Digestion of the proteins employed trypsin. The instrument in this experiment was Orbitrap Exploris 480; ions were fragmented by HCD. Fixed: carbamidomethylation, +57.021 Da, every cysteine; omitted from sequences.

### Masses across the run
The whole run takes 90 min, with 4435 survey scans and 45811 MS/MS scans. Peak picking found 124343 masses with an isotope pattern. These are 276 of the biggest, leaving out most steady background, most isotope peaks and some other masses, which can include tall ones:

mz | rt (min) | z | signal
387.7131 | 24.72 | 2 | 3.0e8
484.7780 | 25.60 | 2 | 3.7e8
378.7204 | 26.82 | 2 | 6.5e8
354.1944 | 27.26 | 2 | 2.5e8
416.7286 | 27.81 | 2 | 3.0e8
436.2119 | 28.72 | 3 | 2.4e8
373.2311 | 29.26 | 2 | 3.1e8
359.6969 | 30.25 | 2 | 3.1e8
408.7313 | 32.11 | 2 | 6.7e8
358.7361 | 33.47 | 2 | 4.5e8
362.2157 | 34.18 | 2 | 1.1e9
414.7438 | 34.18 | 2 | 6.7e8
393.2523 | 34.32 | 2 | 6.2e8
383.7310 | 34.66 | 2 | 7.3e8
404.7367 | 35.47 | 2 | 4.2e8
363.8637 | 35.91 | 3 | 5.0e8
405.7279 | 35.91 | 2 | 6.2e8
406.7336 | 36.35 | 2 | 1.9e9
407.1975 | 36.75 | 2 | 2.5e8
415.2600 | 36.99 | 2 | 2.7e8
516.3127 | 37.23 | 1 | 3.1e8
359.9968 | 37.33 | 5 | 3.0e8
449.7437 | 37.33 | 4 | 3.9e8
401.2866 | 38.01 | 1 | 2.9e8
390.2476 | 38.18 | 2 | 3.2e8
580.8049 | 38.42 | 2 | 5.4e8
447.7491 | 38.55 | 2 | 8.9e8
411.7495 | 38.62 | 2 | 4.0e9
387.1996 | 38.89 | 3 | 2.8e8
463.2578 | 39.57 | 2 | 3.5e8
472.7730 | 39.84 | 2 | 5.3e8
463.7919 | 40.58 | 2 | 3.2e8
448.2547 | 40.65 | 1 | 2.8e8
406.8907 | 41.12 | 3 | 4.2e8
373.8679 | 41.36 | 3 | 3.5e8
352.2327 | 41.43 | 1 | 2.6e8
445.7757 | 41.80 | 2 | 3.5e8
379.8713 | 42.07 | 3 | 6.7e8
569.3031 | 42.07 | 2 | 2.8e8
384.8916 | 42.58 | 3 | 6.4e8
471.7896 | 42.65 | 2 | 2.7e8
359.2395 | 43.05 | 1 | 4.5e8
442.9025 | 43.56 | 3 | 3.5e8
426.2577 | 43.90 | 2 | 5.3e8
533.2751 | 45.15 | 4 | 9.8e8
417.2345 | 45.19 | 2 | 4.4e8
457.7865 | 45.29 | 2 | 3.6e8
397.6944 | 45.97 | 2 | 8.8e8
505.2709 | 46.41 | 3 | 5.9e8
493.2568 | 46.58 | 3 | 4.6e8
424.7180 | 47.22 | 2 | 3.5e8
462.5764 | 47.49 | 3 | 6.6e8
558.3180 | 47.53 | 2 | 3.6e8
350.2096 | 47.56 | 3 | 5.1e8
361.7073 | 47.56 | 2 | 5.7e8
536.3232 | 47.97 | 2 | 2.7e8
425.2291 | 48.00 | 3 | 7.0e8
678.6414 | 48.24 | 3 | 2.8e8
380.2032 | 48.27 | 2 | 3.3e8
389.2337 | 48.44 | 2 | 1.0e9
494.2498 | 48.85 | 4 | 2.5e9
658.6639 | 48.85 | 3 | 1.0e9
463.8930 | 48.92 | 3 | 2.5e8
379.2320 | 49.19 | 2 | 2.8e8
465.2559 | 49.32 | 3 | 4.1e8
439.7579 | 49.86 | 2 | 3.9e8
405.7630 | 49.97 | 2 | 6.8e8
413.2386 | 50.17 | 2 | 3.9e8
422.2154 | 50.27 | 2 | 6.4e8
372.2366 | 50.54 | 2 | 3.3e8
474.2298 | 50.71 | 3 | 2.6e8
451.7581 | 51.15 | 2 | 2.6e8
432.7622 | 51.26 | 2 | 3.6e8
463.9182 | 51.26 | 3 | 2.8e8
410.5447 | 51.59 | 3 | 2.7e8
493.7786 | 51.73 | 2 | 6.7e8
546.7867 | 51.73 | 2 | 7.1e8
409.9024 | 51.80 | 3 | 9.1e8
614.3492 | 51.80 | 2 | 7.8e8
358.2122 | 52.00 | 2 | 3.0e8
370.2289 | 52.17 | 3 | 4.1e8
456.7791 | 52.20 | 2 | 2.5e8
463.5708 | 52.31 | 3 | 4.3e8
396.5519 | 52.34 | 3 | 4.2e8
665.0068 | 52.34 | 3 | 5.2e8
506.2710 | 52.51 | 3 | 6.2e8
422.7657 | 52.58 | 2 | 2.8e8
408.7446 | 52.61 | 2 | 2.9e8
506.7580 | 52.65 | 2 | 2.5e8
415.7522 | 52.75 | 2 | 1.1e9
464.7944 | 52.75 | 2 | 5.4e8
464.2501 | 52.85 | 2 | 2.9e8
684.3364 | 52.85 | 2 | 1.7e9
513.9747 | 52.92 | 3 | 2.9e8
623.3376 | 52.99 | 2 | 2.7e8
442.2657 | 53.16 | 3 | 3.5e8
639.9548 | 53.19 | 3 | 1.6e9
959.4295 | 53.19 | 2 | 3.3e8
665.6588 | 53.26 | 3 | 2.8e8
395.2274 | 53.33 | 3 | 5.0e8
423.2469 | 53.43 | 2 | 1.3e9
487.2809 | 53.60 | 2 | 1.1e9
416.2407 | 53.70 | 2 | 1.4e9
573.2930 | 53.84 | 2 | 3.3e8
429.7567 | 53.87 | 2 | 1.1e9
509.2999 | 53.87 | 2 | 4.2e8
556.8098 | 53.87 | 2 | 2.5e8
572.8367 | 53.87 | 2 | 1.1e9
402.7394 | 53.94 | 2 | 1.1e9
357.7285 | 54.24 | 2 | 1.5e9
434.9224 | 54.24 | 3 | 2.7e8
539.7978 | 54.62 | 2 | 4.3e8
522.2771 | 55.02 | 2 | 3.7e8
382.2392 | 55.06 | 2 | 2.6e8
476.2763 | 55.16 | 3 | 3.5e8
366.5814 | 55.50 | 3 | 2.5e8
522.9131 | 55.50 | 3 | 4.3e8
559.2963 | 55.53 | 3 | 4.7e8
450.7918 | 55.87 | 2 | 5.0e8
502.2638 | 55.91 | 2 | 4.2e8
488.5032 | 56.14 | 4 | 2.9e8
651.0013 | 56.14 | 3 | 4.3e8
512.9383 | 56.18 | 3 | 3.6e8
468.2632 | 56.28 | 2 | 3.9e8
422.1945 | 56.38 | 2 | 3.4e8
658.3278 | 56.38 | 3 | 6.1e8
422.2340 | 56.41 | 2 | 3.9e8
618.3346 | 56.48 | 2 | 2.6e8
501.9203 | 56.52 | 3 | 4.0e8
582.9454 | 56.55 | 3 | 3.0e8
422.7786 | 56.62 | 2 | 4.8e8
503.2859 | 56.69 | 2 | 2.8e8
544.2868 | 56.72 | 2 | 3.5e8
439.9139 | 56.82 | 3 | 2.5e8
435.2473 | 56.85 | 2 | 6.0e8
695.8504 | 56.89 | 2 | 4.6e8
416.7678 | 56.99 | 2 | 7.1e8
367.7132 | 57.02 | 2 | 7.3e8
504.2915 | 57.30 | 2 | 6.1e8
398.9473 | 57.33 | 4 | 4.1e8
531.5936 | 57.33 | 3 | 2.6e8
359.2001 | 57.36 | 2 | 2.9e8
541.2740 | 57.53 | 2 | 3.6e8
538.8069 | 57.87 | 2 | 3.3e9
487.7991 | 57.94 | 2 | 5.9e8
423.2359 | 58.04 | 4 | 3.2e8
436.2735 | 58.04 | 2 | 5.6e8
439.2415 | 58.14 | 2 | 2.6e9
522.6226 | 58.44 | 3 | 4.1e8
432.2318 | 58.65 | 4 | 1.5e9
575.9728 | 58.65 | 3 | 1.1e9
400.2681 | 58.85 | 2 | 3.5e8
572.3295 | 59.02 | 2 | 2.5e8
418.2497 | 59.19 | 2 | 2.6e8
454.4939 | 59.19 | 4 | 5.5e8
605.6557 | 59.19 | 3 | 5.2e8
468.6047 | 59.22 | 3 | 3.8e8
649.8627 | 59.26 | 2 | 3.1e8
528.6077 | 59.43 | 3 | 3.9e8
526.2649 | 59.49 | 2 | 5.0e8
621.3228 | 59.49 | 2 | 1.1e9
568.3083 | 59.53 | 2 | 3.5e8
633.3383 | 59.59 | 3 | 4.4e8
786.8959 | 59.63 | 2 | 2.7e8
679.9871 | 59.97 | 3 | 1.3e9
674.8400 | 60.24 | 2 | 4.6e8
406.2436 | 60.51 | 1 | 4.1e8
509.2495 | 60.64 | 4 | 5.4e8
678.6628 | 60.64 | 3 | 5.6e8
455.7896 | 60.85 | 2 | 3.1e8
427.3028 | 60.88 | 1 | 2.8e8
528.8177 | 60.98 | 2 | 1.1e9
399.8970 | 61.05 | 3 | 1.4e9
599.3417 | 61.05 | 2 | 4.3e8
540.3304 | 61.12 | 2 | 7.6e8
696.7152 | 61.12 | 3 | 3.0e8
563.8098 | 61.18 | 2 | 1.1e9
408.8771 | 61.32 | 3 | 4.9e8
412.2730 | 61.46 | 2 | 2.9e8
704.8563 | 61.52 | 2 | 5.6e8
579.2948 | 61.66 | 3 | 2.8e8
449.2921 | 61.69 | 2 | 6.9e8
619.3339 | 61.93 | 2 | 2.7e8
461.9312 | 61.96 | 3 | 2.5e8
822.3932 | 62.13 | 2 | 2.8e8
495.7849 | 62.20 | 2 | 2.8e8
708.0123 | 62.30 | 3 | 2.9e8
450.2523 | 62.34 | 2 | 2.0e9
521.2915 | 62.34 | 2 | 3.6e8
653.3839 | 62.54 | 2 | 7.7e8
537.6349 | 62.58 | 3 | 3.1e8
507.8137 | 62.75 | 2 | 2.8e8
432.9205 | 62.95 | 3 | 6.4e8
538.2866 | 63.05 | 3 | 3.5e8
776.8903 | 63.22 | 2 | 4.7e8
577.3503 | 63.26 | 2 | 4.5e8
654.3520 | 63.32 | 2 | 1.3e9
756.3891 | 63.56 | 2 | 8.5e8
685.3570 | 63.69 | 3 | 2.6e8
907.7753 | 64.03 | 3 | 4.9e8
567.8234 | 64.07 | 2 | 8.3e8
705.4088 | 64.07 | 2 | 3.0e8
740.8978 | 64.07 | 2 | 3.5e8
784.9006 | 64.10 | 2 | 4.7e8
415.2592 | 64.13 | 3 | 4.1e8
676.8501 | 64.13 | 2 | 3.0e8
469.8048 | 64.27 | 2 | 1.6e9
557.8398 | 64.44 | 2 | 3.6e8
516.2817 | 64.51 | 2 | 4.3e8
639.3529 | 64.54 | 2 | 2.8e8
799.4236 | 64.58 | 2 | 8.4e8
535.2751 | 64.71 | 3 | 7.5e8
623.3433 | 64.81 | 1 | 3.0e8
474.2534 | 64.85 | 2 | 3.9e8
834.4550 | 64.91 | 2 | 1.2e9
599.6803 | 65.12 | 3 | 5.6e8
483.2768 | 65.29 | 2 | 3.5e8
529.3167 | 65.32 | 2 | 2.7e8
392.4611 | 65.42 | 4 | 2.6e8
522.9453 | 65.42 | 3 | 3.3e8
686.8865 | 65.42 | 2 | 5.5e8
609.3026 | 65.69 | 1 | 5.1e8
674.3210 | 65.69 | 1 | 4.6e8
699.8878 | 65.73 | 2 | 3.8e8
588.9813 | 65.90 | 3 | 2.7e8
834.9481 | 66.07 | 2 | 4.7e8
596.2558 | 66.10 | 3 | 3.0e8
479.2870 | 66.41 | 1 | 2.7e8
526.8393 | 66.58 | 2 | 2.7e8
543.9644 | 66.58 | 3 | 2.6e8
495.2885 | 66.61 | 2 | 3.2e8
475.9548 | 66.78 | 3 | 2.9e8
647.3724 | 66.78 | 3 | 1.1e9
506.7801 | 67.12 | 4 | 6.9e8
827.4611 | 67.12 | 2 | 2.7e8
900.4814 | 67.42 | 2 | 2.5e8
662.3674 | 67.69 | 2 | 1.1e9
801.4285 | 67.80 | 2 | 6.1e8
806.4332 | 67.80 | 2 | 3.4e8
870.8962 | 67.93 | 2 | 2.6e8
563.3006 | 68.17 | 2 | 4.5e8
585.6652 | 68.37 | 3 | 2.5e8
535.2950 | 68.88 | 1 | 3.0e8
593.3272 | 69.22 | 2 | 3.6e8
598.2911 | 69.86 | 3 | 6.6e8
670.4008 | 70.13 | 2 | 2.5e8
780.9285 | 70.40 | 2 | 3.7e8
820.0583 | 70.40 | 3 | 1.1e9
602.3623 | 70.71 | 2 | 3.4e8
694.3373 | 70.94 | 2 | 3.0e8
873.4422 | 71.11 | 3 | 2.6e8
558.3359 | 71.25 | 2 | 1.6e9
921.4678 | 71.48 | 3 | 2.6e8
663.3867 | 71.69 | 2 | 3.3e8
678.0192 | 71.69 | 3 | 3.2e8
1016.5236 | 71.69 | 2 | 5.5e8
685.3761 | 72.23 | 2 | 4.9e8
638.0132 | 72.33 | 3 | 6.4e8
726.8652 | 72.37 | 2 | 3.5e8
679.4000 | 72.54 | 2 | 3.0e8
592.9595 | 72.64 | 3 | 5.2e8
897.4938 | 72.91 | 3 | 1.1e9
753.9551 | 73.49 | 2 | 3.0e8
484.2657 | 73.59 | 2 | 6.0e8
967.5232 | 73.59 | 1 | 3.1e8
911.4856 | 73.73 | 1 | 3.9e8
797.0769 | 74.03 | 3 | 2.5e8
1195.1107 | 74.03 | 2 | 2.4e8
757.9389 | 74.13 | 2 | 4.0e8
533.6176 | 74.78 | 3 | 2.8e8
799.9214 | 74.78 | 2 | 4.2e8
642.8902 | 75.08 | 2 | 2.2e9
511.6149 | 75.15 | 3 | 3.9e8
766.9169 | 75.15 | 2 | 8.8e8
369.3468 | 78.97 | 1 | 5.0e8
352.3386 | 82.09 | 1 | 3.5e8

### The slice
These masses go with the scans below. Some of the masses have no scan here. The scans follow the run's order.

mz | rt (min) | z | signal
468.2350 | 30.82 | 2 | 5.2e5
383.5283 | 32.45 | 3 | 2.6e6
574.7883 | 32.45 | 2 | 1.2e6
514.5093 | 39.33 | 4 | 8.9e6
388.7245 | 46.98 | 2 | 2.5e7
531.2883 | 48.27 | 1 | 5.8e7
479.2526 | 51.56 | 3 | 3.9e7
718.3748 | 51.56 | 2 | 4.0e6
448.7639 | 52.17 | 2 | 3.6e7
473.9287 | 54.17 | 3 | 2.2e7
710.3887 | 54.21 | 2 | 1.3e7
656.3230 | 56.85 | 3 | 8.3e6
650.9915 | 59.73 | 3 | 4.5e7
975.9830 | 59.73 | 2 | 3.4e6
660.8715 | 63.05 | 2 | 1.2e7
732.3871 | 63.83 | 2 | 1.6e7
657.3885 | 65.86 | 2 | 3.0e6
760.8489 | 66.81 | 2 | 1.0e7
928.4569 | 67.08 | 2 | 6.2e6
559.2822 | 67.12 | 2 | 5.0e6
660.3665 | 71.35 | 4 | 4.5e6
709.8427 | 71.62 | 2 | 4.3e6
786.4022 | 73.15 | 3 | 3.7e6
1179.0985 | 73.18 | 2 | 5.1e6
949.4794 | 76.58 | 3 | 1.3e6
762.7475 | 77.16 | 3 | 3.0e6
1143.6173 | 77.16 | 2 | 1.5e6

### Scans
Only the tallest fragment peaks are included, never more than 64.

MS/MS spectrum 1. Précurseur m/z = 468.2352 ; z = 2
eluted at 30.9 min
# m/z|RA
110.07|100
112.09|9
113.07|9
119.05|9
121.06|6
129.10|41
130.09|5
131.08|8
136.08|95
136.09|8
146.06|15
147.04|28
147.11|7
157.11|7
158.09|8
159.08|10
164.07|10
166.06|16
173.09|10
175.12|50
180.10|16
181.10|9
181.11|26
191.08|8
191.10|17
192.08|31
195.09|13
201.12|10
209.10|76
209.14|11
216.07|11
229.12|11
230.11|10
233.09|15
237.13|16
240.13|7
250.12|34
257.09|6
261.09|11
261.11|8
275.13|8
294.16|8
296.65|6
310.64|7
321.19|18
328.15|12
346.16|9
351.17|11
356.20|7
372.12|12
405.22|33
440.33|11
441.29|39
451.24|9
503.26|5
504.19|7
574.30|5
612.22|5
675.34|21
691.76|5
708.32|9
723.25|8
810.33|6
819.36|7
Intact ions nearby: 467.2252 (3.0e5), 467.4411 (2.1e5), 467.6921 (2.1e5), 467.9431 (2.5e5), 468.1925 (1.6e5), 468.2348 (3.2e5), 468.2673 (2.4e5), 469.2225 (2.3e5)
Annotation: y1 (175.12), y6 (675.34), immonium R-NH3 (112.09), y1-NH3 (158.09), y1-H2O (157.11), y5 (574.30), y4 (503.26)
Peptide matches:
#1 LM(+15.99)TAAEQR 90%

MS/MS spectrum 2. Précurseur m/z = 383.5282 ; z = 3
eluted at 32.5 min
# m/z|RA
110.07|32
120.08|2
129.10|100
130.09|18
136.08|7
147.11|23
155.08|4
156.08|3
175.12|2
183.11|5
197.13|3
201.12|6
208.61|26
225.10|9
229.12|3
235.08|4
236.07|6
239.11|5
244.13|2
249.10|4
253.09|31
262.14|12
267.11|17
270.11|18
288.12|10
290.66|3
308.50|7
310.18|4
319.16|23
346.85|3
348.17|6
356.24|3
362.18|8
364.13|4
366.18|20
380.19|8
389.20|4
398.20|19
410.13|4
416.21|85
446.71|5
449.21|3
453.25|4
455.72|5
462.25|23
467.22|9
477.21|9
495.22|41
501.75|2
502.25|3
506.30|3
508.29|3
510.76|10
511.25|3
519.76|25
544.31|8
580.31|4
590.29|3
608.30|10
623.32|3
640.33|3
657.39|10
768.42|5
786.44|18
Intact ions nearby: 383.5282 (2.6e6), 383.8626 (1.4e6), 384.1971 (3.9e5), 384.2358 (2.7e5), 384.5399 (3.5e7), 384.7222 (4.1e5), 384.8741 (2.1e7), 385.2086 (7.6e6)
Annotation: y1-H2O (129.10), y1 (147.11), y1-NH3 (130.09), immonium Y (136.08), y2 (310.18), y4 (506.30)
Peptide matches:
#1 DNEQRPVYK 90%

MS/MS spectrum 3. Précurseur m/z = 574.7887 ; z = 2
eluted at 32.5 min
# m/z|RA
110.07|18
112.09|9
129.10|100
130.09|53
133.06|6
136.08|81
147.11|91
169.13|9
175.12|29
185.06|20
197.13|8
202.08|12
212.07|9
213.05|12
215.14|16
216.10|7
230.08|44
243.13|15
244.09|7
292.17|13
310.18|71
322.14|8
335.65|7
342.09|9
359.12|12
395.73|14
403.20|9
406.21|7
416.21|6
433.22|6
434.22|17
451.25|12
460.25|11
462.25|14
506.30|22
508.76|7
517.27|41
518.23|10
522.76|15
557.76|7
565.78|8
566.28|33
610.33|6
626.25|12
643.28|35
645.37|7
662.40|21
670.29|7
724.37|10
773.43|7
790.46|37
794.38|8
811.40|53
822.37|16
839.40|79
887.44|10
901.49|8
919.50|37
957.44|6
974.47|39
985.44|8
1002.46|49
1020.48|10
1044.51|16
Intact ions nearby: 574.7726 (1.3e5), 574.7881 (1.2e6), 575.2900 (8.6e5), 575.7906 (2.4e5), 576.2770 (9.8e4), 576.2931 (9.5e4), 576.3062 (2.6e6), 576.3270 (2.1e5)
Same neutral mass as scan 2, in a different charge state and at about the same time. The peaks in common include scan 2's y1, y2 and y4.
Annotation: y1-H2O (129.10), y1 (147.11), immonium Y (136.08), b7 (839.40), y2 (310.18), a7 (811.40), y1-NH3 (130.09), b8 (1002.46), b2 (230.08), y8²⁺ (517.27), a8 (974.47), y7 (919.50), y6 (790.46), b5 (643.28), precursor-NH3²⁺ (566.28), y4 (506.30), y5 (662.40), b7-NH3 (822.37), y6²⁺ (395.73), y2-H2O (292.17), b2-NH3 (213.05), b3 (359.12), a2 (202.08), b5-NH3 (626.25), y7-H2O²⁺ (451.25), y7²⁺ (460.25), b2-H2O (212.07), b3-NH3 (342.09), immonium R-NH3 (112.09), int PV-CO (169.13), b5²⁺ (322.14), y7-H2O (901.49), int PV (197.13), b8-NH3 (985.44), precursor-H2O²⁺ (565.78), int NE (244.09), int NE-CO (216.10), y8-NH3²⁺ (508.76), y6-NH3 (773.43), y5-NH3 (645.37)
Peptide matches:
#1 DNEQRPVYK 99%

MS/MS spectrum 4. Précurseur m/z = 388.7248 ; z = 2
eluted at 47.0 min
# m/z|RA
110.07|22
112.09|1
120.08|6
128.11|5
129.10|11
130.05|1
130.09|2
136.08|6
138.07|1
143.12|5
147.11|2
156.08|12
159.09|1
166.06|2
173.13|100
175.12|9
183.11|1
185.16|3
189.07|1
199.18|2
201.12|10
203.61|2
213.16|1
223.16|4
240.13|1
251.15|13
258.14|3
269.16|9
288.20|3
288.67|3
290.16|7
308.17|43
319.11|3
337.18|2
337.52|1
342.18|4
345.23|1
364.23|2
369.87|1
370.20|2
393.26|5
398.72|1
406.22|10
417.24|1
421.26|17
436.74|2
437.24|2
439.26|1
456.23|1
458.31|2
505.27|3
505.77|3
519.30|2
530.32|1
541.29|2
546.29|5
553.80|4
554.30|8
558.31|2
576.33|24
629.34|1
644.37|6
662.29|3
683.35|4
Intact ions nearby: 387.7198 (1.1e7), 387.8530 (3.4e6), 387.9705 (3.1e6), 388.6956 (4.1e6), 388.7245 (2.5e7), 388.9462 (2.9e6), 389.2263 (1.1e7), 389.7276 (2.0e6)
Annotation: a2 (173.13), int GIH (308.17), y5 (576.33), immonium H (110.07), int IGIH (421.26), y2-H2O (251.15), y1 (156.08), b2 (201.12), y3 (406.22), y2 (269.16), b3 (258.14), y5²⁺ (288.67), int IHL (364.23), y4 (519.30), b3-H2O (240.13), b2-H2O (183.11), y1-H2O (138.07)
Peptide matches:
#1 SIGIHLH 95%

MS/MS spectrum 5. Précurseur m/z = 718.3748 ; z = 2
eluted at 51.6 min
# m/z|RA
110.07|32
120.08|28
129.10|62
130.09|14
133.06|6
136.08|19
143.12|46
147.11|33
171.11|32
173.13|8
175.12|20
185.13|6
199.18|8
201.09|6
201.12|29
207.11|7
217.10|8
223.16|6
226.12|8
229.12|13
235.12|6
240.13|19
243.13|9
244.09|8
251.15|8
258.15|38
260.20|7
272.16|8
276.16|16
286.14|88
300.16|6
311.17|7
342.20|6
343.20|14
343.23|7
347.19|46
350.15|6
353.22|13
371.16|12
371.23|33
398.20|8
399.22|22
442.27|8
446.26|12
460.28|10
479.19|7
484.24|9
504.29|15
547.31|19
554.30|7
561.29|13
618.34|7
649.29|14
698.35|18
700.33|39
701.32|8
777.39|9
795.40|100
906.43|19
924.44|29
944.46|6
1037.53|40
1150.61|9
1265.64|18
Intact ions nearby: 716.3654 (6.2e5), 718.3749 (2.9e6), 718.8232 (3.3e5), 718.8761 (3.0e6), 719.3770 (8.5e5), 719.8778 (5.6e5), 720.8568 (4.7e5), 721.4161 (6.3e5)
Annotation: y7 (795.40), b3 (286.14), y1-H2O (129.10), a2 (143.12), y9 (1037.53), a3 (258.15), y1 (147.11), a4 (371.23), b2 (171.11), immonium H (110.07), int DI-CO (201.12), y8 (924.44), b4 (399.22), y8-H2O (906.43), y6 (698.35), y11 (1265.64), y1-NH3 (130.09), int PHDEGL (649.29), int DI (229.12), y5 (561.29), y4 (446.26), y10 (1150.61), y7-H2O (777.39), int IE (243.13), y7²⁺ (398.20), y2 (260.20), int EPHD (479.19), int PHD (350.15), int DII (342.20), int PH (235.12), int EGL (300.16)
Peptide matches:
#1 AVDIIEPHDEGLK 99%

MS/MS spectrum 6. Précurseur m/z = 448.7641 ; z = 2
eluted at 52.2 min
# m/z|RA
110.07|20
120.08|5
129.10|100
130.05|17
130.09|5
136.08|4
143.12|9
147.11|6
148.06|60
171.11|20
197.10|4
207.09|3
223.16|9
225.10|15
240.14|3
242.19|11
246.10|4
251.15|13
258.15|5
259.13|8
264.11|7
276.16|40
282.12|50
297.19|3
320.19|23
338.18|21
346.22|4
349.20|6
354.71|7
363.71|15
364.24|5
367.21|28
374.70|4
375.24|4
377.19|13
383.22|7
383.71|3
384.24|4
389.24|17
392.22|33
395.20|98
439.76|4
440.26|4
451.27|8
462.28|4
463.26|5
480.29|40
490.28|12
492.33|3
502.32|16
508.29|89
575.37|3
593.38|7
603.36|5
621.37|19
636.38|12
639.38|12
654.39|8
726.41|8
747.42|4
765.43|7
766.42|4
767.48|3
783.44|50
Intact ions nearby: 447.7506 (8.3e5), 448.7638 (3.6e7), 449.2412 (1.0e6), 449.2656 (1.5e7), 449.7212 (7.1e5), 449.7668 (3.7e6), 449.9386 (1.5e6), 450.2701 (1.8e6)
Annotation: b4 (395.20), b5 (508.29), y1 (148.06), y7 (783.44), int GSH (282.12), a5 (480.29), y2 (276.16), y7²⁺ (392.22), a4 (367.21), y5²⁺ (320.19), int SHI (338.18), immonium H (110.07), b2 (171.11), b6 (621.37), y1-H2O (130.05), y3 (389.24), y4 (502.32), int SH (225.10), y6²⁺ (363.71), b4-H2O (377.19), int HI (251.15), y5 (639.38), b5-H2O (490.28), int LK (242.19), a2 (143.12), int HI-CO (223.16), int SHIL (451.27), y6 (726.41), y2-NH3 (259.13), y7-H2O (765.43), int GSH-H2O (264.11), a6 (593.38), y6-H2O²⁺ (354.71), y7-H2O²⁺ (383.22), b6-H2O (603.36), b3 (258.15), int HIL (364.24), int SH-CO (197.10), b7²⁺ (375.24), precursor-H2O²⁺ (439.76), b3-H2O (240.14), y7-NH3²⁺ (383.71), int SH-H2O (207.09), int HILK (492.33)
Peptide matches:
#1 IGSHILKE 99%

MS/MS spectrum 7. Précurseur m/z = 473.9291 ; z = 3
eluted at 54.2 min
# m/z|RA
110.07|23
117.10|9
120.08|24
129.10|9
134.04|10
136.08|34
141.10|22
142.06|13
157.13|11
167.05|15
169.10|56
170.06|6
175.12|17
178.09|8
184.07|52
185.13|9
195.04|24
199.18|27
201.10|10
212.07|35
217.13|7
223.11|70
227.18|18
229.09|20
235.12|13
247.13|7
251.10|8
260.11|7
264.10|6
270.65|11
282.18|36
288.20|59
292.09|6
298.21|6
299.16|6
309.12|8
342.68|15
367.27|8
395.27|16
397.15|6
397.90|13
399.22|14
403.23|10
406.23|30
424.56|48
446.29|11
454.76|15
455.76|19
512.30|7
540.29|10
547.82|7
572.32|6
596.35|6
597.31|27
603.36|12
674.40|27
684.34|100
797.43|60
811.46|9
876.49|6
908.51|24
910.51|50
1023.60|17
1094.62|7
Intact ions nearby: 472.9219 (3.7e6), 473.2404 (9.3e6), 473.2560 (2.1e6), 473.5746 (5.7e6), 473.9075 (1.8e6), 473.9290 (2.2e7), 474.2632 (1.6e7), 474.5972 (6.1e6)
Annotation: y6 (684.34), y7 (797.43), y2 (288.20), int PA (169.10), y8 (910.51), int PAI (282.18), b2-NH3 (212.07), int IL-CO (199.18), y5 (597.31), immonium H (110.07), int PA-CO (141.10), b2 (229.09), y8²⁺ (455.76), int IL (227.18), y1 (175.12), y9 (1023.60), int PAIL (395.27), y6²⁺ (342.68), y7²⁺ (399.22), y11³⁺ (397.90), int AI-CO (157.13), y4²⁺ (270.65), a2 (201.10), y4 (540.29), y3 (403.23), int AI (185.13), b3-NH3 (309.12), y10 (1094.62), y9²⁺ (512.30), y10²⁺ (547.82), y11²⁺ (596.35), y5²⁺ (299.16), int AIL (298.21), int SGHD (397.15)
Peptide matches:
#1 NNPAILISGHDLR 99%

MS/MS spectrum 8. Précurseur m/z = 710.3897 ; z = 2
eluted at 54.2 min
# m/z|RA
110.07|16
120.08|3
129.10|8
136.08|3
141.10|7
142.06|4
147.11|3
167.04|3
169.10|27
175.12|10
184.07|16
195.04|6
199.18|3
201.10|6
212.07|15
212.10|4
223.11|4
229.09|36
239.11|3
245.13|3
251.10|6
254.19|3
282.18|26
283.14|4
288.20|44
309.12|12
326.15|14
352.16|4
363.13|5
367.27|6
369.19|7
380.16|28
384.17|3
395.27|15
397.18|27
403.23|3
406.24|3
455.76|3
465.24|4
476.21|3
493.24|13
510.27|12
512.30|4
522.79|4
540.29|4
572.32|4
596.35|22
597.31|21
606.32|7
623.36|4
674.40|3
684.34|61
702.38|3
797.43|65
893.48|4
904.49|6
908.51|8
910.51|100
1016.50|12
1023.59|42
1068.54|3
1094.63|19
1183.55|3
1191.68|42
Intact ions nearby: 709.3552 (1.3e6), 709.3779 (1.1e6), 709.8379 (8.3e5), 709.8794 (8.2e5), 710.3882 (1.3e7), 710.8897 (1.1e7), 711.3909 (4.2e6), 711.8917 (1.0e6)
The same neutral mass as scan 7, in a different charge state and at about the same time. Recurring here: that scan's y6, y7, y8, y8²⁺, y9, y9²⁺, y10 and y11²⁺.
Annotation: y8 (910.51), y7 (797.43), y6 (684.34), y2 (288.20), y11 (1191.68), y9 (1023.59), b2 (229.09), b4-NH3 (380.16), b4 (397.18), int PA (169.10), int PAI (282.18), y11²⁺ (596.35), y5 (597.31), y10 (1094.63), immonium H (110.07), int PAIL (395.27), b2-NH3 (212.07), b3 (326.15), b5-NH3 (493.24), b5 (510.27), b3-NH3 (309.12), y1 (175.12), a4 (369.19), b6-NH3 (606.32), int PA-CO (141.10), a2 (201.10), y4 (540.29), y9²⁺ (512.30), y8-NH3 (893.48), int NP (212.10), int NPA (283.14), y3 (403.23), y8²⁺ (455.76)
Peptide matches:
#1 NNPAILISGHDLR 99%

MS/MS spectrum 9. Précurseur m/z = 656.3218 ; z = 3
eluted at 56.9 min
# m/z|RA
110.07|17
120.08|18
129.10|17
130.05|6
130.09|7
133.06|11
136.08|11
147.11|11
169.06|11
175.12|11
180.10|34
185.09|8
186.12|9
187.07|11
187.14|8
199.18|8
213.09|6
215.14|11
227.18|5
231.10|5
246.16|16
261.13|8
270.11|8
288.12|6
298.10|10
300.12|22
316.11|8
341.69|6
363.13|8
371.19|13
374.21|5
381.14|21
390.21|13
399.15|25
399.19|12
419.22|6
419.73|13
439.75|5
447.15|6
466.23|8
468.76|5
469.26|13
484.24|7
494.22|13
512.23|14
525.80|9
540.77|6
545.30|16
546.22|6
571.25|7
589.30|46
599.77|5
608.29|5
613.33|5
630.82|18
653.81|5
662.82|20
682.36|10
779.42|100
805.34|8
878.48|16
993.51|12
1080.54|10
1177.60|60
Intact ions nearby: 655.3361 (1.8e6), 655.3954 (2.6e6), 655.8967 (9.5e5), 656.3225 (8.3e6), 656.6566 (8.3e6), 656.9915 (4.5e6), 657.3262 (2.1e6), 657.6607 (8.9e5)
Annotation: y7 (779.42), y11 (1177.60), y11²⁺ (589.30), b4-H2O (399.15), int PSD (300.12), y12²⁺ (662.82), y12-CH4SO²⁺ (630.82), immonium H (110.07), y2 (246.16), y8 (878.48), y5 (545.30), b5-H2O (512.23), int GLEA (371.19), y7²⁺ (390.21), y9 (993.51), int PSDV (399.19), b2 (187.07), y1 (175.12), b2-H2O (169.06), int TL (215.14), y6 (682.36), y10 (1080.54), b3-H2O (298.10), int LI-CO (199.18), b3 (316.11), int PS (185.09), int TL-CO (187.14), int IM(+15.99) (261.13), int M(+15.99)PSD (447.15), int ET-H2O (213.09), a3 (288.12), y10²⁺ (540.77), y6²⁺ (341.69), int LI (227.18), int LIM(+15.99) (374.21), int ET (231.10), y12-H2O²⁺ (653.81), y8²⁺ (439.75)
Peptide matches:
#1 EGETLIM(+15.99)PSDVPHGLEAR 99%

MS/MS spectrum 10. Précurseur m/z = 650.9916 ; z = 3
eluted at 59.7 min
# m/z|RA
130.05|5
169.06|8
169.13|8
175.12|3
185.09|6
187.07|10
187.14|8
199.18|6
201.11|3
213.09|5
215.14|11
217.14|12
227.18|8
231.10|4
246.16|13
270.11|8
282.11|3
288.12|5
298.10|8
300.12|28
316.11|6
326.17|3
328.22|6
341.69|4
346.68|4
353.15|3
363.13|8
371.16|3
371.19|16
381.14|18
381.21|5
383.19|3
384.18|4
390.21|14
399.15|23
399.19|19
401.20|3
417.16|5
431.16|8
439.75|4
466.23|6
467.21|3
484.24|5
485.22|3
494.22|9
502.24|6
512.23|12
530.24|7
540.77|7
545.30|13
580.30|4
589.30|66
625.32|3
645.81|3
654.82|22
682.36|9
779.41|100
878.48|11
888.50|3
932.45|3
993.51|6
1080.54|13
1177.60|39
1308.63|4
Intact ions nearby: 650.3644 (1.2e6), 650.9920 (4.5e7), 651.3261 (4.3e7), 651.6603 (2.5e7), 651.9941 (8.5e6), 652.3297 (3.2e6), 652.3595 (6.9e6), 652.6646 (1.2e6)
Against scan 9, this peptide measures about 15.99 Da lighter. Recurring here: that scan's y7²⁺, y8, y8²⁺, y9, y10, y10²⁺, y11 and y11²⁺. Shifted by that mass, divided by the ion's charge: scan 9's y12²⁺ to 654.82.
Annotation: y7 (779.41), y11²⁺ (589.30), y11 (1177.60), int PSD (300.12), b4-H2O (399.15), y12²⁺ (654.82), int PSDV (399.19), int GLEA (371.19), y7²⁺ (390.21), y2 (246.16), y10 (1080.54), y5 (545.30), b5-H2O (512.23), y8 (878.48), int TL (215.14), b2 (187.07), y6 (682.36), b3-H2O (298.10), int TL-CO (187.14), b2-H2O (169.06), int MPSD (431.16), int LI (227.18), y10²⁺ (540.77), int PS (185.09), int LI-CO (199.18), y9 (993.51), int TLI (328.22), b3 (316.11), int ET-H2O (213.09), a3 (288.12), b4 (417.16), y7-H2O²⁺ (381.21), int ET (231.10), y6²⁺ (341.69), y12 (1308.63), y8²⁺ (439.75), y11-H2O²⁺ (580.30), int PSD-H2O (282.11), y12-H2O²⁺ (645.81), y1 (175.12), b6-H2O (625.32), int GETL (401.20)
Peptide matches:
#1 EGETLIMPSDVPHGLEAR 99%

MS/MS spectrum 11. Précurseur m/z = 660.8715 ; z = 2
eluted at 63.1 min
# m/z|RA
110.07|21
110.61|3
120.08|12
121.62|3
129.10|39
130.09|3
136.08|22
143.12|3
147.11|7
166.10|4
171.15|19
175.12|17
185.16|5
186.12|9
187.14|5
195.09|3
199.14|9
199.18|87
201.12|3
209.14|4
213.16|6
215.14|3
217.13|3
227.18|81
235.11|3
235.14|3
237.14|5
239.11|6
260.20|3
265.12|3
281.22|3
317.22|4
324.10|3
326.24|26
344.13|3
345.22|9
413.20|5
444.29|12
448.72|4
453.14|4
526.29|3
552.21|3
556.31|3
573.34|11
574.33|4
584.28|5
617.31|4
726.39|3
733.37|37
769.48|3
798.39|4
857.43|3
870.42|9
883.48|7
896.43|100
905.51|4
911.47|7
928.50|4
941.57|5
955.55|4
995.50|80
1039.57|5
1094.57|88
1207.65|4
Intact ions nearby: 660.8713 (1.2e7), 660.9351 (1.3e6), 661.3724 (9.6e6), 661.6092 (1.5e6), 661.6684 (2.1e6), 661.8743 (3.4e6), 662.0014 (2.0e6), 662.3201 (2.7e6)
Annotation: y7 (896.43), y9 (1094.57), a2 (199.18), b2 (227.18), y8 (995.50), y6 (733.37), b3 (326.24), immonium Y (136.08), int VV-CO (171.15), y1 (175.12), y4 (444.29), y5 (573.34), int VV (199.14), y3 (345.22), int IV (213.16), int IV-CO (185.16), y10 (1207.65), int YCE (453.14), y7²⁺ (448.72), int VYCE (552.21), int YC (324.10), y5-NH3 (556.31)
Peptide matches:
#1 LIVVYCEVGLR 99%
Probably co-isolated: WRPGAETLKPSLDLVGKL (3+, m/z 660.72): y2 (260.20), y3 (317.22), b7 (798.39), b8 (911.47), y9 (941.57), b9 (1039.57)

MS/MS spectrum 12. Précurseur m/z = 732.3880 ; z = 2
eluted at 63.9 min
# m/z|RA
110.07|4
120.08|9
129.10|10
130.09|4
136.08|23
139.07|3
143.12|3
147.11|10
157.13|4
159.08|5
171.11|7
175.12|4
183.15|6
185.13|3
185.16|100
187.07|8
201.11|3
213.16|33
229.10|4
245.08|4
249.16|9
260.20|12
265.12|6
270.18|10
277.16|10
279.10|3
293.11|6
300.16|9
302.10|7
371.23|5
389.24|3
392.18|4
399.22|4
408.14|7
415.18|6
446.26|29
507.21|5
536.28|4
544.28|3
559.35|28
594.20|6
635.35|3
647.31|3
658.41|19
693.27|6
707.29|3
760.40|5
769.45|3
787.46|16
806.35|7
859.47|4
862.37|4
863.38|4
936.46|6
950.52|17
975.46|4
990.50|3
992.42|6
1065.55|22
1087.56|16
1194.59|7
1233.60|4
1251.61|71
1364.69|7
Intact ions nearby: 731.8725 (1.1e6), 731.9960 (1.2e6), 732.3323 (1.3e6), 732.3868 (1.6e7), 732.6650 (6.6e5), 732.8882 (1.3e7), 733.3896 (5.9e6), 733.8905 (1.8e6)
Annotation: a2 (185.16), y11 (1251.61), b2 (213.16), y4 (446.26), y5 (559.35), immonium Y (136.08), y9 (1065.55), y6 (658.41), y8 (950.52), y7 (787.46), y2 (260.20), y1 (147.11), y1-H2O (129.10), b3 (270.18), int LGE (300.16), int GE (187.07), b7 (806.35), int GED (302.10), y10 (1194.59), int EDY (408.14), int LG (171.11), y12 (1364.69), int YE (293.11), int YE-CO (265.12), int LGED (415.18), int DYEV (507.21), y3-H2O (371.23), int GE-CO (159.08), y1-NH3 (130.09), y11-H2O (1233.60), int ED (245.08), int YEV (392.18), b4 (399.22), y7-H2O (769.45), y3 (389.24), int DY (279.10), int LG-CO (143.12)
Peptide matches:
#1 VLGEDYEVLGELK 99%

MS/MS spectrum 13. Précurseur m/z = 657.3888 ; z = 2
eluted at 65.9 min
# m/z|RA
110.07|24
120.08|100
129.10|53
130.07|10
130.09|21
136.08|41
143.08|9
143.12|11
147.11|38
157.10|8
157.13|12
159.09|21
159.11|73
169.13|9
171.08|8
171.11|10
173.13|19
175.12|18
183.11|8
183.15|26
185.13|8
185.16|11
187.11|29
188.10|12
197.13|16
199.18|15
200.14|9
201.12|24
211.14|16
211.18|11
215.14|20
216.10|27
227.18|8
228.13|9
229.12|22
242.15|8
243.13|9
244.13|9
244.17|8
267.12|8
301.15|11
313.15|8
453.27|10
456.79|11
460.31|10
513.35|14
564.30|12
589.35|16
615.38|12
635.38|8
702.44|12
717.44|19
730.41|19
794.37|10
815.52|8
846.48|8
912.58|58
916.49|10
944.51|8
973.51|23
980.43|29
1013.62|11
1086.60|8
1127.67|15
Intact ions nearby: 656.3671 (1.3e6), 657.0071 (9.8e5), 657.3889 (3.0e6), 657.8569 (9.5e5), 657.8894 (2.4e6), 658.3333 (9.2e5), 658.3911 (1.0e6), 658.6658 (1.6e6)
Annotation: a2 (159.11), y8 (912.58), y1-H2O (129.10), y1 (147.11), b2 (187.11), y1-NH3 (130.09), y5 (589.35), y10 (1127.67), y6 (702.44), y8²⁺ (456.79), y9 (1013.62), b3 (301.15), y4 (460.31), int PLIE (453.27), int NTP (313.15), y7 (815.52)
Peptide matches:
#1 SVNTPLIELSIK 99%

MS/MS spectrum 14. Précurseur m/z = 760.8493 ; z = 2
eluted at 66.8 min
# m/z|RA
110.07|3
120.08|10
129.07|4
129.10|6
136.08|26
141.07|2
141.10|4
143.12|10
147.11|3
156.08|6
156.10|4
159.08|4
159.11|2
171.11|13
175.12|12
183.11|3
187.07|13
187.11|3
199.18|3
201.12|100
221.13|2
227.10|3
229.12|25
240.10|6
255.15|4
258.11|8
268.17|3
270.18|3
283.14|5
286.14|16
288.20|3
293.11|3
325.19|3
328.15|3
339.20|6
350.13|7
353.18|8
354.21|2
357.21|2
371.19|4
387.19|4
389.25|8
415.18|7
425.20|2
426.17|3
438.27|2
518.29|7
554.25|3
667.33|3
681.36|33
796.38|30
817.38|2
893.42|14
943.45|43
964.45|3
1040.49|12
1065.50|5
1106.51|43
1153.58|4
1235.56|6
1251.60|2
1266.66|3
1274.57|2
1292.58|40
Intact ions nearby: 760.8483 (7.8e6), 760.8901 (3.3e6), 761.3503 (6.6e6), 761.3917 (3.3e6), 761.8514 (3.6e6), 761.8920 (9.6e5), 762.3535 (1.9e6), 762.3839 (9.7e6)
Annotation: a2 (201.12), y7 (943.45), y8 (1106.51), y10 (1292.58), y5 (681.36), y6 (796.38), immonium Y (136.08), b2 (229.12), b3 (286.14), int IG (171.11), int GE (187.07), y1 (175.12), immonium F (120.08), int IG-CO (143.12), y3 (389.25), y4 (518.29), b4 (415.18), int GEY (350.13), y9 (1235.56), int GE-CO (159.08), a4 (387.19), int YFD (426.17), int EY (293.11), y2 (288.20), y10-H2O (1274.57)
Peptide matches:
#1 DIGEYFDYETLR 99%

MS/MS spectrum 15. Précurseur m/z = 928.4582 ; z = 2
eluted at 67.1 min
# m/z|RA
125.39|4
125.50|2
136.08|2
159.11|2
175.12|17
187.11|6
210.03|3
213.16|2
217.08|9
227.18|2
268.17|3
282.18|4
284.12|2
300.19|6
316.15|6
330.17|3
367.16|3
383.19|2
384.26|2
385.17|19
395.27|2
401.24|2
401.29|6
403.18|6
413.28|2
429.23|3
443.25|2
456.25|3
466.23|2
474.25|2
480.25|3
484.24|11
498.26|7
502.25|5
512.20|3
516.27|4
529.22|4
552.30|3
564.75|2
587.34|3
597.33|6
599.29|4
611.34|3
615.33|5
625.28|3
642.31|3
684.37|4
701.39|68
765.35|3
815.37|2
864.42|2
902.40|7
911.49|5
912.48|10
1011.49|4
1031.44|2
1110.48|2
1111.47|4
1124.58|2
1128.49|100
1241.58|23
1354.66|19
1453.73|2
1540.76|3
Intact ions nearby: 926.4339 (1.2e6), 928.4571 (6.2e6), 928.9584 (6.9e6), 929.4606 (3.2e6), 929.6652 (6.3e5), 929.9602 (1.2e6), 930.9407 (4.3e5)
Annotation: y9 (1128.49), y10 (1241.58), b4-H2O (385.17), y11 (1354.66), y1 (175.12), b5-H2O (484.24), b2 (217.08), y7 (902.40), b6-H2O (597.33), b3 (316.15), b4 (403.18), int VS (187.11), int SVL (300.19), b6 (615.33), b5 (502.25), y9-NH3 (1111.47), y4 (599.29), int SVL-H2O (282.18), y13 (1540.76), y12 (1453.73), y8 (1031.44), y9-H2O (1110.48), y9²⁺ (564.75), a5 (474.25), int LL (227.18), int VL (213.16), immonium Y (136.08), int SVLL (413.28), y6 (815.37), int VS-CO (159.11)
Peptide matches:
#1 TDVSVLLPESSENYFR 99%

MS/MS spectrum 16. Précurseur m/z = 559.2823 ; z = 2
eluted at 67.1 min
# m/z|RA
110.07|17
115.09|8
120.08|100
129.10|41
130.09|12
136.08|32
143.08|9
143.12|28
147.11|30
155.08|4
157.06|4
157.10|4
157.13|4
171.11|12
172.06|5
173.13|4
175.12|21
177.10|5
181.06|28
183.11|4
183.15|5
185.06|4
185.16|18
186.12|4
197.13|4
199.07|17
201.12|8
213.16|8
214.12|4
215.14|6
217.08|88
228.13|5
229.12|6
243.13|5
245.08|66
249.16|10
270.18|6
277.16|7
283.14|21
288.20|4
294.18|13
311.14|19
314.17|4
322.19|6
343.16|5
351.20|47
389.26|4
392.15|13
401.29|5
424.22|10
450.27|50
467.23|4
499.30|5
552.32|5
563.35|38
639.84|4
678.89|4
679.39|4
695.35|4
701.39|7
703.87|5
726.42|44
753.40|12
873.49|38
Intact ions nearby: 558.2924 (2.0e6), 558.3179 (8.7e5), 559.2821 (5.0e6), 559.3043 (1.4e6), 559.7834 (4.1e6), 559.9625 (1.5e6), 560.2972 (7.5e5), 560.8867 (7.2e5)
Annotation: immonium F (120.08), a2 (217.08), b2 (245.08), y4 (450.27), y3 (351.20), y6 (726.42), y1-H2O (129.10), y5 (563.35), y7 (873.49), immonium Y (136.08), y1 (147.11), int FY-CO (283.14), int FY (311.14), int IV-CO (185.16), y2 (294.18), b3 (392.15), y1-NH3 (130.09), int FYI (424.22), int IV (213.16), y2-NH3 (277.16), int IVG (270.18), int VG (157.10)
Peptide matches:
#1 DEFYIVGFK 99%

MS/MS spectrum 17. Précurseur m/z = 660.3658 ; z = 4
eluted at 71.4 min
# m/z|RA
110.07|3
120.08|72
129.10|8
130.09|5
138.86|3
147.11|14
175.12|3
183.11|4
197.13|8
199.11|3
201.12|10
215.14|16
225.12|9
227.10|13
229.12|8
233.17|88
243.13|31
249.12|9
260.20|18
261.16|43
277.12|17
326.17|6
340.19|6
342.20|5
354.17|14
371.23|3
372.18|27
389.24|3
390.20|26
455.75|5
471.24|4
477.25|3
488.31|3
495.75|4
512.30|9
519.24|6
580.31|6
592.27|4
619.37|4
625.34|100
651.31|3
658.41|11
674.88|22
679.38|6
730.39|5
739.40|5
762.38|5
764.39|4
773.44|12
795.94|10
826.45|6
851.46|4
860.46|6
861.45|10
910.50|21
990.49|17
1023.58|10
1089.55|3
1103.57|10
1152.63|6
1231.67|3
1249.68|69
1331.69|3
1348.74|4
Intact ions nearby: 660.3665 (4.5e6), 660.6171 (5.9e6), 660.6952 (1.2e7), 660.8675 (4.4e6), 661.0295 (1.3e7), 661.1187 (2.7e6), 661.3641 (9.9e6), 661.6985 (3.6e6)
Annotation: immonium F (120.08), y5 (679.38), y6 (826.45), y4 (580.31), b12²⁺ (619.37), immonium H (110.07), y1 (175.12)
Peptide matches:
#1 VVIHKPQAPIPGIFDEAFVEIYR 60%
Probably co-isolated: LFELEVPEIHDGIVEIK (3+, m/z 660.70): y1 (147.11), y2 (260.20), b2 (261.16), y3 (389.24), b3 (390.20), y4 (488.31), y6 (658.41), y7 (773.44), y8 (910.50), y9 (1023.58), y10 (1152.63), y11 (1249.68), y12 (1348.74)

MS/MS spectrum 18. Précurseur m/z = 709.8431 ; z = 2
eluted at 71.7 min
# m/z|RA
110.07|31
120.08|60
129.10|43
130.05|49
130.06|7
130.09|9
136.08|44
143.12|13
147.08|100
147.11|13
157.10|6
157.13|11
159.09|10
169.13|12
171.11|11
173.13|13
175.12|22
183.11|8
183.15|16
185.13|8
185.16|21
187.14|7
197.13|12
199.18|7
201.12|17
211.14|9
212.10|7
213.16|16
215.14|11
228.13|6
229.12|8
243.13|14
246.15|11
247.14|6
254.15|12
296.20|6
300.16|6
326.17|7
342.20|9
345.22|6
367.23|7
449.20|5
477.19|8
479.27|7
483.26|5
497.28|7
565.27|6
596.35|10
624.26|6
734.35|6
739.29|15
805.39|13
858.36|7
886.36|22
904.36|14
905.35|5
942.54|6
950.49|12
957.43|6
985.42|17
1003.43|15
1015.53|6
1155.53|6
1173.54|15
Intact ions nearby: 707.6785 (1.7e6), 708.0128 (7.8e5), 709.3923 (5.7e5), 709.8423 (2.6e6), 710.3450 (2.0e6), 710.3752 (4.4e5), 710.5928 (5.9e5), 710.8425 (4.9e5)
Annotation: y1 (147.08), immonium F (120.08), y1-NH3 (130.05), int GV-CO (129.10), immonium H (110.07), b7-H2O (886.36), int VL-CO (185.16), b8-H2O (985.42), int VL (213.16), b6-H2O (739.29), b8 (1003.43), b10 (1173.54), b7 (904.36), int LG-CO (143.12), int LG (171.11), y2 (246.15), b4-H2O (477.19), y2-NH3 (229.12), b10-H2O (1155.53), int FV (247.14), b5-H2O (624.26), int GV (157.10), y2-H2O (228.13)
Peptide matches:
#1 EPMHFDFVLGVQ 85%

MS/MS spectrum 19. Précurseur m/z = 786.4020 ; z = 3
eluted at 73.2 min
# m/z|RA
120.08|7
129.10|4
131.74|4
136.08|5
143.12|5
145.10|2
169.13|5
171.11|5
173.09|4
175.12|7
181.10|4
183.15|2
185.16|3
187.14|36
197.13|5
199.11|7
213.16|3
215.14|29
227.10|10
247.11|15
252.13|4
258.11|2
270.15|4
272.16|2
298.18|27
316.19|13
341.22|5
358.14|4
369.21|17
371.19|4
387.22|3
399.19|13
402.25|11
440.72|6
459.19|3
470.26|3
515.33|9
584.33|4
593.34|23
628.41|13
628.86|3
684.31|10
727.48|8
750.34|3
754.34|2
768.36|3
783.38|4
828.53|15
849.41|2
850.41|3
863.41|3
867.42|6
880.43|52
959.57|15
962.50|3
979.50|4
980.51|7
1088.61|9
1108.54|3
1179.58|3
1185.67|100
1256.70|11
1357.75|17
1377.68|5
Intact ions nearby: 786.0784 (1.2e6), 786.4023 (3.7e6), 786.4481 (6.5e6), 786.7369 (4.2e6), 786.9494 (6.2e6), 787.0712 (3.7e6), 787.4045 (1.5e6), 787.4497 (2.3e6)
Annotation: y7 (880.43), int PVT (298.18), int PTAE (399.19), y5 (684.31), b9 (980.51), y1 (175.12), immonium F (120.08), b8 (867.42), y7²⁺ (440.72), b2 (171.11), a2 (143.12), y12 (1377.68), immonium Y (136.08), int PTA-H2O (252.13), y6 (783.38), int PTA (270.15), y8 (979.50), y7-NH3 (863.41), y9 (1108.54), b9-H2O (962.50), y10 (1179.58), b8-H2O (849.41), b7 (754.34)
Peptide matches:
#1 VAGTDYFLIPTAEVPVTNMYR 99%

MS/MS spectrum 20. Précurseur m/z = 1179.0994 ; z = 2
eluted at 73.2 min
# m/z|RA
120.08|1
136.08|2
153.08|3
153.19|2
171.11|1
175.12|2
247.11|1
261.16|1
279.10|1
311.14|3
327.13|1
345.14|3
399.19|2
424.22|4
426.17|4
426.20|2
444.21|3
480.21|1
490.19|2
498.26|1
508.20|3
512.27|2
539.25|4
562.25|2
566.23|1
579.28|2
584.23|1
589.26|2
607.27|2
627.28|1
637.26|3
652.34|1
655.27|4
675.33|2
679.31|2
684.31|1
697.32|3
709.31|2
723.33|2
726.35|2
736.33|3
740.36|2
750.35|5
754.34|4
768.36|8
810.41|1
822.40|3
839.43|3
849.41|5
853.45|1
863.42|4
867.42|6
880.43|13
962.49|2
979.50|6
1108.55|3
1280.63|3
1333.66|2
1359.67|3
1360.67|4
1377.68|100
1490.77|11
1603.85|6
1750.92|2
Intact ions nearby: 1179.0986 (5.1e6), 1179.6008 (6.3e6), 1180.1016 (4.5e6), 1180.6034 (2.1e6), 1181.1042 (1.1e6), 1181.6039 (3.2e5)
Same neutral mass as scan 19, in a different charge state and at about the same time. Shared peaks include scan 19's b7, b8, y1, y5, y7, y8, y9 and y12.
Annotation: y12 (1377.68), y7 (880.43), y13 (1490.77), b8 (867.42), y8 (979.50), y14 (1603.85), b8-H2O (849.41), int DYF (426.17), b13-H2O (1360.67), int DYFL (539.25), b7 (754.34), int YFL (424.22), y9 (1108.55), b7-H2O (736.33), y12-H2O (1359.67), int YF (311.14), int AGTD (345.14), a8 (839.43), b5 (444.21), y11 (1280.63), b6-H2O (589.26), y15 (1750.92), immonium Y (136.08), b5-H2O (426.20), b6 (607.27), y1 (175.12), a7 (726.35), b9-H2O (962.49), int PTAE (399.19), a6 (579.28), int FL (261.16), immonium F (120.08), y5 (684.31), b2 (171.11), int PTAEV (498.26), int DY (279.10)
Peptide matches:
#1 VAGTDYFLIPTAEVPVTNMYR 99%

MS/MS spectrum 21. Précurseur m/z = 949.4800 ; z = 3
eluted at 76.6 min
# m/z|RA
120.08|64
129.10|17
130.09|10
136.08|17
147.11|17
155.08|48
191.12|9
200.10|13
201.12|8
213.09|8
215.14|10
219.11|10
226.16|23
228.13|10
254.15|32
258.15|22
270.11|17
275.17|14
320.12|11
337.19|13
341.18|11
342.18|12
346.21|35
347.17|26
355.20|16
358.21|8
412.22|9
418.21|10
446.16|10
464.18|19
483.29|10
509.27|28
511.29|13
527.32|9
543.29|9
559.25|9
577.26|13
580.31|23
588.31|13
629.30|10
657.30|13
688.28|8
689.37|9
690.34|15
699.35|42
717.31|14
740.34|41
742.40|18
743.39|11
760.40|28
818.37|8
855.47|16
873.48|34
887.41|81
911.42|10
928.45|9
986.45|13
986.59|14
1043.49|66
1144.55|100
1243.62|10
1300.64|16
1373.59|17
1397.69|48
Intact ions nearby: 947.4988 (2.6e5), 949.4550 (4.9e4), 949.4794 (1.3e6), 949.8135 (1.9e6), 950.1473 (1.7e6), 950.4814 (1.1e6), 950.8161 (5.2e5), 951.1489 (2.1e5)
Annotation: y10 (1144.55), y7 (887.41), y9 (1043.49), immonium F (120.08), y13 (1397.69), int PG (155.08), y13²⁺ (699.35), y6 (740.34), y3 (346.21), b9 (873.48), int PGV (254.15), b8 (760.40), y4 (509.27), b3 (347.17), y5 (580.31), y2-NH3 (258.15), immonium Y (136.08), y1 (147.11), y1-H2O (129.10), int DPG (270.11), y12 (1300.64), int PGVT (355.20), b9-H2O (855.47), y13-H2O²⁺ (690.34), y2 (275.17), int PGVTGV (511.29), int AQ (200.10), b6 (588.31), int GFD (320.12), b2 (219.11), y11 (1243.62), b4 (418.21), y1-NH3 (130.09), int LT (215.14), a2 (191.12), int PGVTG (412.22), int VT (201.12), int DP (213.09)
Peptide matches:
#1 FAQAGLTALLGSGFDPGVTGVFCAYAQK 99%

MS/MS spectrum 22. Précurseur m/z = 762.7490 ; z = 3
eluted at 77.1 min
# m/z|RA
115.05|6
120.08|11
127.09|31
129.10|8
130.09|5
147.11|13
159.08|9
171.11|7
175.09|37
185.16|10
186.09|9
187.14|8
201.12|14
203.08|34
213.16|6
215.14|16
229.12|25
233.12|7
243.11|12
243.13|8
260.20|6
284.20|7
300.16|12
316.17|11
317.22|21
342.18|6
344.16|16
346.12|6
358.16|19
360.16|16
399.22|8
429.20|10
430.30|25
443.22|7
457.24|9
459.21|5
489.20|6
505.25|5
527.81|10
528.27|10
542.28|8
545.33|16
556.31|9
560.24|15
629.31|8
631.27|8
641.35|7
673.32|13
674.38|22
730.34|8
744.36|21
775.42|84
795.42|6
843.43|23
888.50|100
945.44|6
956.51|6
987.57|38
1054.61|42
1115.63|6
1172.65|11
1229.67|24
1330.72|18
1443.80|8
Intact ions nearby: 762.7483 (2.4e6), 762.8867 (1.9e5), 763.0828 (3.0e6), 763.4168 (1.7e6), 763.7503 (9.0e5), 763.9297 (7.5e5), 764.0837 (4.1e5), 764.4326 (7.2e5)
Annotation: y8 (888.50), y7 (775.42), y9 (987.57), a2 (175.09), b2 (203.08), y4 (430.30), int DI (229.12), y12 (1229.67), b8 (843.43), y6 (674.38), y3 (317.22), b7 (744.36), int LED (358.16), y13 (1330.72), y5 (545.33), int LT (215.14), int TGGQ (344.16), b5 (560.24), int DI-CO (201.12), b6 (673.32), y1 (147.11), int GGQ (243.11), int DIA (300.16), y11 (1172.65), b3 (316.17), int VL-CO (185.16), int EDIA (429.20), int GQ (186.09), int TG (159.08), int LE (243.13), int LT-CO (187.14), y1-H2O (129.10), int DIAV (399.22), y14 (1443.80), int IAV (284.20), int AV (171.11), int GGQV (342.18), int VL (213.16), int MLED (489.20), int GG (115.05), y2 (260.20), int TED (346.12), b9 (956.51), y10 (1115.63), int ITED (459.21), y1-NH3 (130.09)
Peptide matches:
#1 AMLEDIAVLTGGQVITEDLGLK 99%

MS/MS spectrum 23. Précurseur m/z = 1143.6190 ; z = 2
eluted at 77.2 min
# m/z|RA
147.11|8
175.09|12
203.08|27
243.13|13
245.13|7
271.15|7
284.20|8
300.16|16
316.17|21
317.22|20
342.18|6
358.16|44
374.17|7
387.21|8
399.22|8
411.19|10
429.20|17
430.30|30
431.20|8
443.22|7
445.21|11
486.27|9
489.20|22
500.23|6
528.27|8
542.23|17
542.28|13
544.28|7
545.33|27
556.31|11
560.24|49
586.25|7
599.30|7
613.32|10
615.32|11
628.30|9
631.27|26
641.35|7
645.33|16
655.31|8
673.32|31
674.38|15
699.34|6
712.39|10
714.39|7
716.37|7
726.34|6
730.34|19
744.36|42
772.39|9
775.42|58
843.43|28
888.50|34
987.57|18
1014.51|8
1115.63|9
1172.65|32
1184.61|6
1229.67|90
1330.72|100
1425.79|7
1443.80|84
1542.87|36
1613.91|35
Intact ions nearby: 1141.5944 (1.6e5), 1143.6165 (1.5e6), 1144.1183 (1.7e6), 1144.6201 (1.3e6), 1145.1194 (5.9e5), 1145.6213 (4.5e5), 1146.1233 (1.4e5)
Same neutral mass as scan 22, at another charge and at about the same time. Recurring here: scan 22's y7, y8, y9, y10, y11, y12, y13 and y14.
Annotation: y13 (1330.72), y12 (1229.67), y14 (1443.80), y7 (775.42), b5 (560.24), int LED (358.16), b7 (744.36), y15 (1542.87), y16 (1613.91), y8 (888.50), y11 (1172.65), b6 (673.32), y4 (430.30), b8 (843.43), y5 (545.33), b2 (203.08), int MLED (489.20), b3 (316.17), y3 (317.22), y9 (987.57), b5-H2O (542.23), int EDIA (429.20), int DIA (300.16), a6 (645.33), int LE (243.13), a2 (175.09), b4 (445.21), y10 (1115.63), y1 (147.11), int DIAV (399.22), b6-H2O (655.31), int IAV (284.20), int ML (245.13), int MLE (374.17), y14-H2O (1425.79), a7 (716.37), int GGQV (342.18)
Peptide matches:
#1 AMLEDIAVLTGGQVITEDLGLK 99%

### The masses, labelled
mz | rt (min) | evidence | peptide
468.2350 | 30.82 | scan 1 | LM(+15.99)TAAEQR
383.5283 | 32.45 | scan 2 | DNEQRPVYK
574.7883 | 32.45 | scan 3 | DNEQRPVYK
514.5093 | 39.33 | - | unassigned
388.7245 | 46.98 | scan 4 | SIGIHLH
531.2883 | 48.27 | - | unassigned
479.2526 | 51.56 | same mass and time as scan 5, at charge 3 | AVDIIEPHDEGLK
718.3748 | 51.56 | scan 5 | AVDIIEPHDEGLK
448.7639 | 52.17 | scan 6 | IGSHILKE
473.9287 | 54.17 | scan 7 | NNPAILISGHDLR
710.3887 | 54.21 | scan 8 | NNPAILISGHDLR
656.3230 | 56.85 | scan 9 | EGETLIM(+15.99)PSDVPHGLEAR
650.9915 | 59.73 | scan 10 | EGETLIMPSDVPHGLEAR
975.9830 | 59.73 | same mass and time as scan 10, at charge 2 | EGETLIMPSDVPHGLEAR
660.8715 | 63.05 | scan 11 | LIVVYCEVGLR
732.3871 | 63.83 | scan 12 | VLGEDYEVLGELK
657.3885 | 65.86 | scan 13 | SVNTPLIELSIK
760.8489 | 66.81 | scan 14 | DIGEYFDYETLR
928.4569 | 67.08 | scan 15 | TDVSVLLPESSENYFR
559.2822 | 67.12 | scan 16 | DEFYIVGFK
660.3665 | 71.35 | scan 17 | VVIHKPQAPIPGIFDEAFVEIYR (uncertain)
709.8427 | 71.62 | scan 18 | EPMHFDFVLGVQ
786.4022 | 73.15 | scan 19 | VAGTDYFLIPTAEVPVTNMYR
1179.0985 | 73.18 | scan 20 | VAGTDYFLIPTAEVPVTNMYR
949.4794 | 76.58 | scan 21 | FAQAGLTALLGSGFDPGVTGVFCAYAQK
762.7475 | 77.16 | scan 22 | AMLEDIAVLTGGQVITEDLGLK
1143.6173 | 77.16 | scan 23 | AMLEDIAVLTGGQVITEDLGLK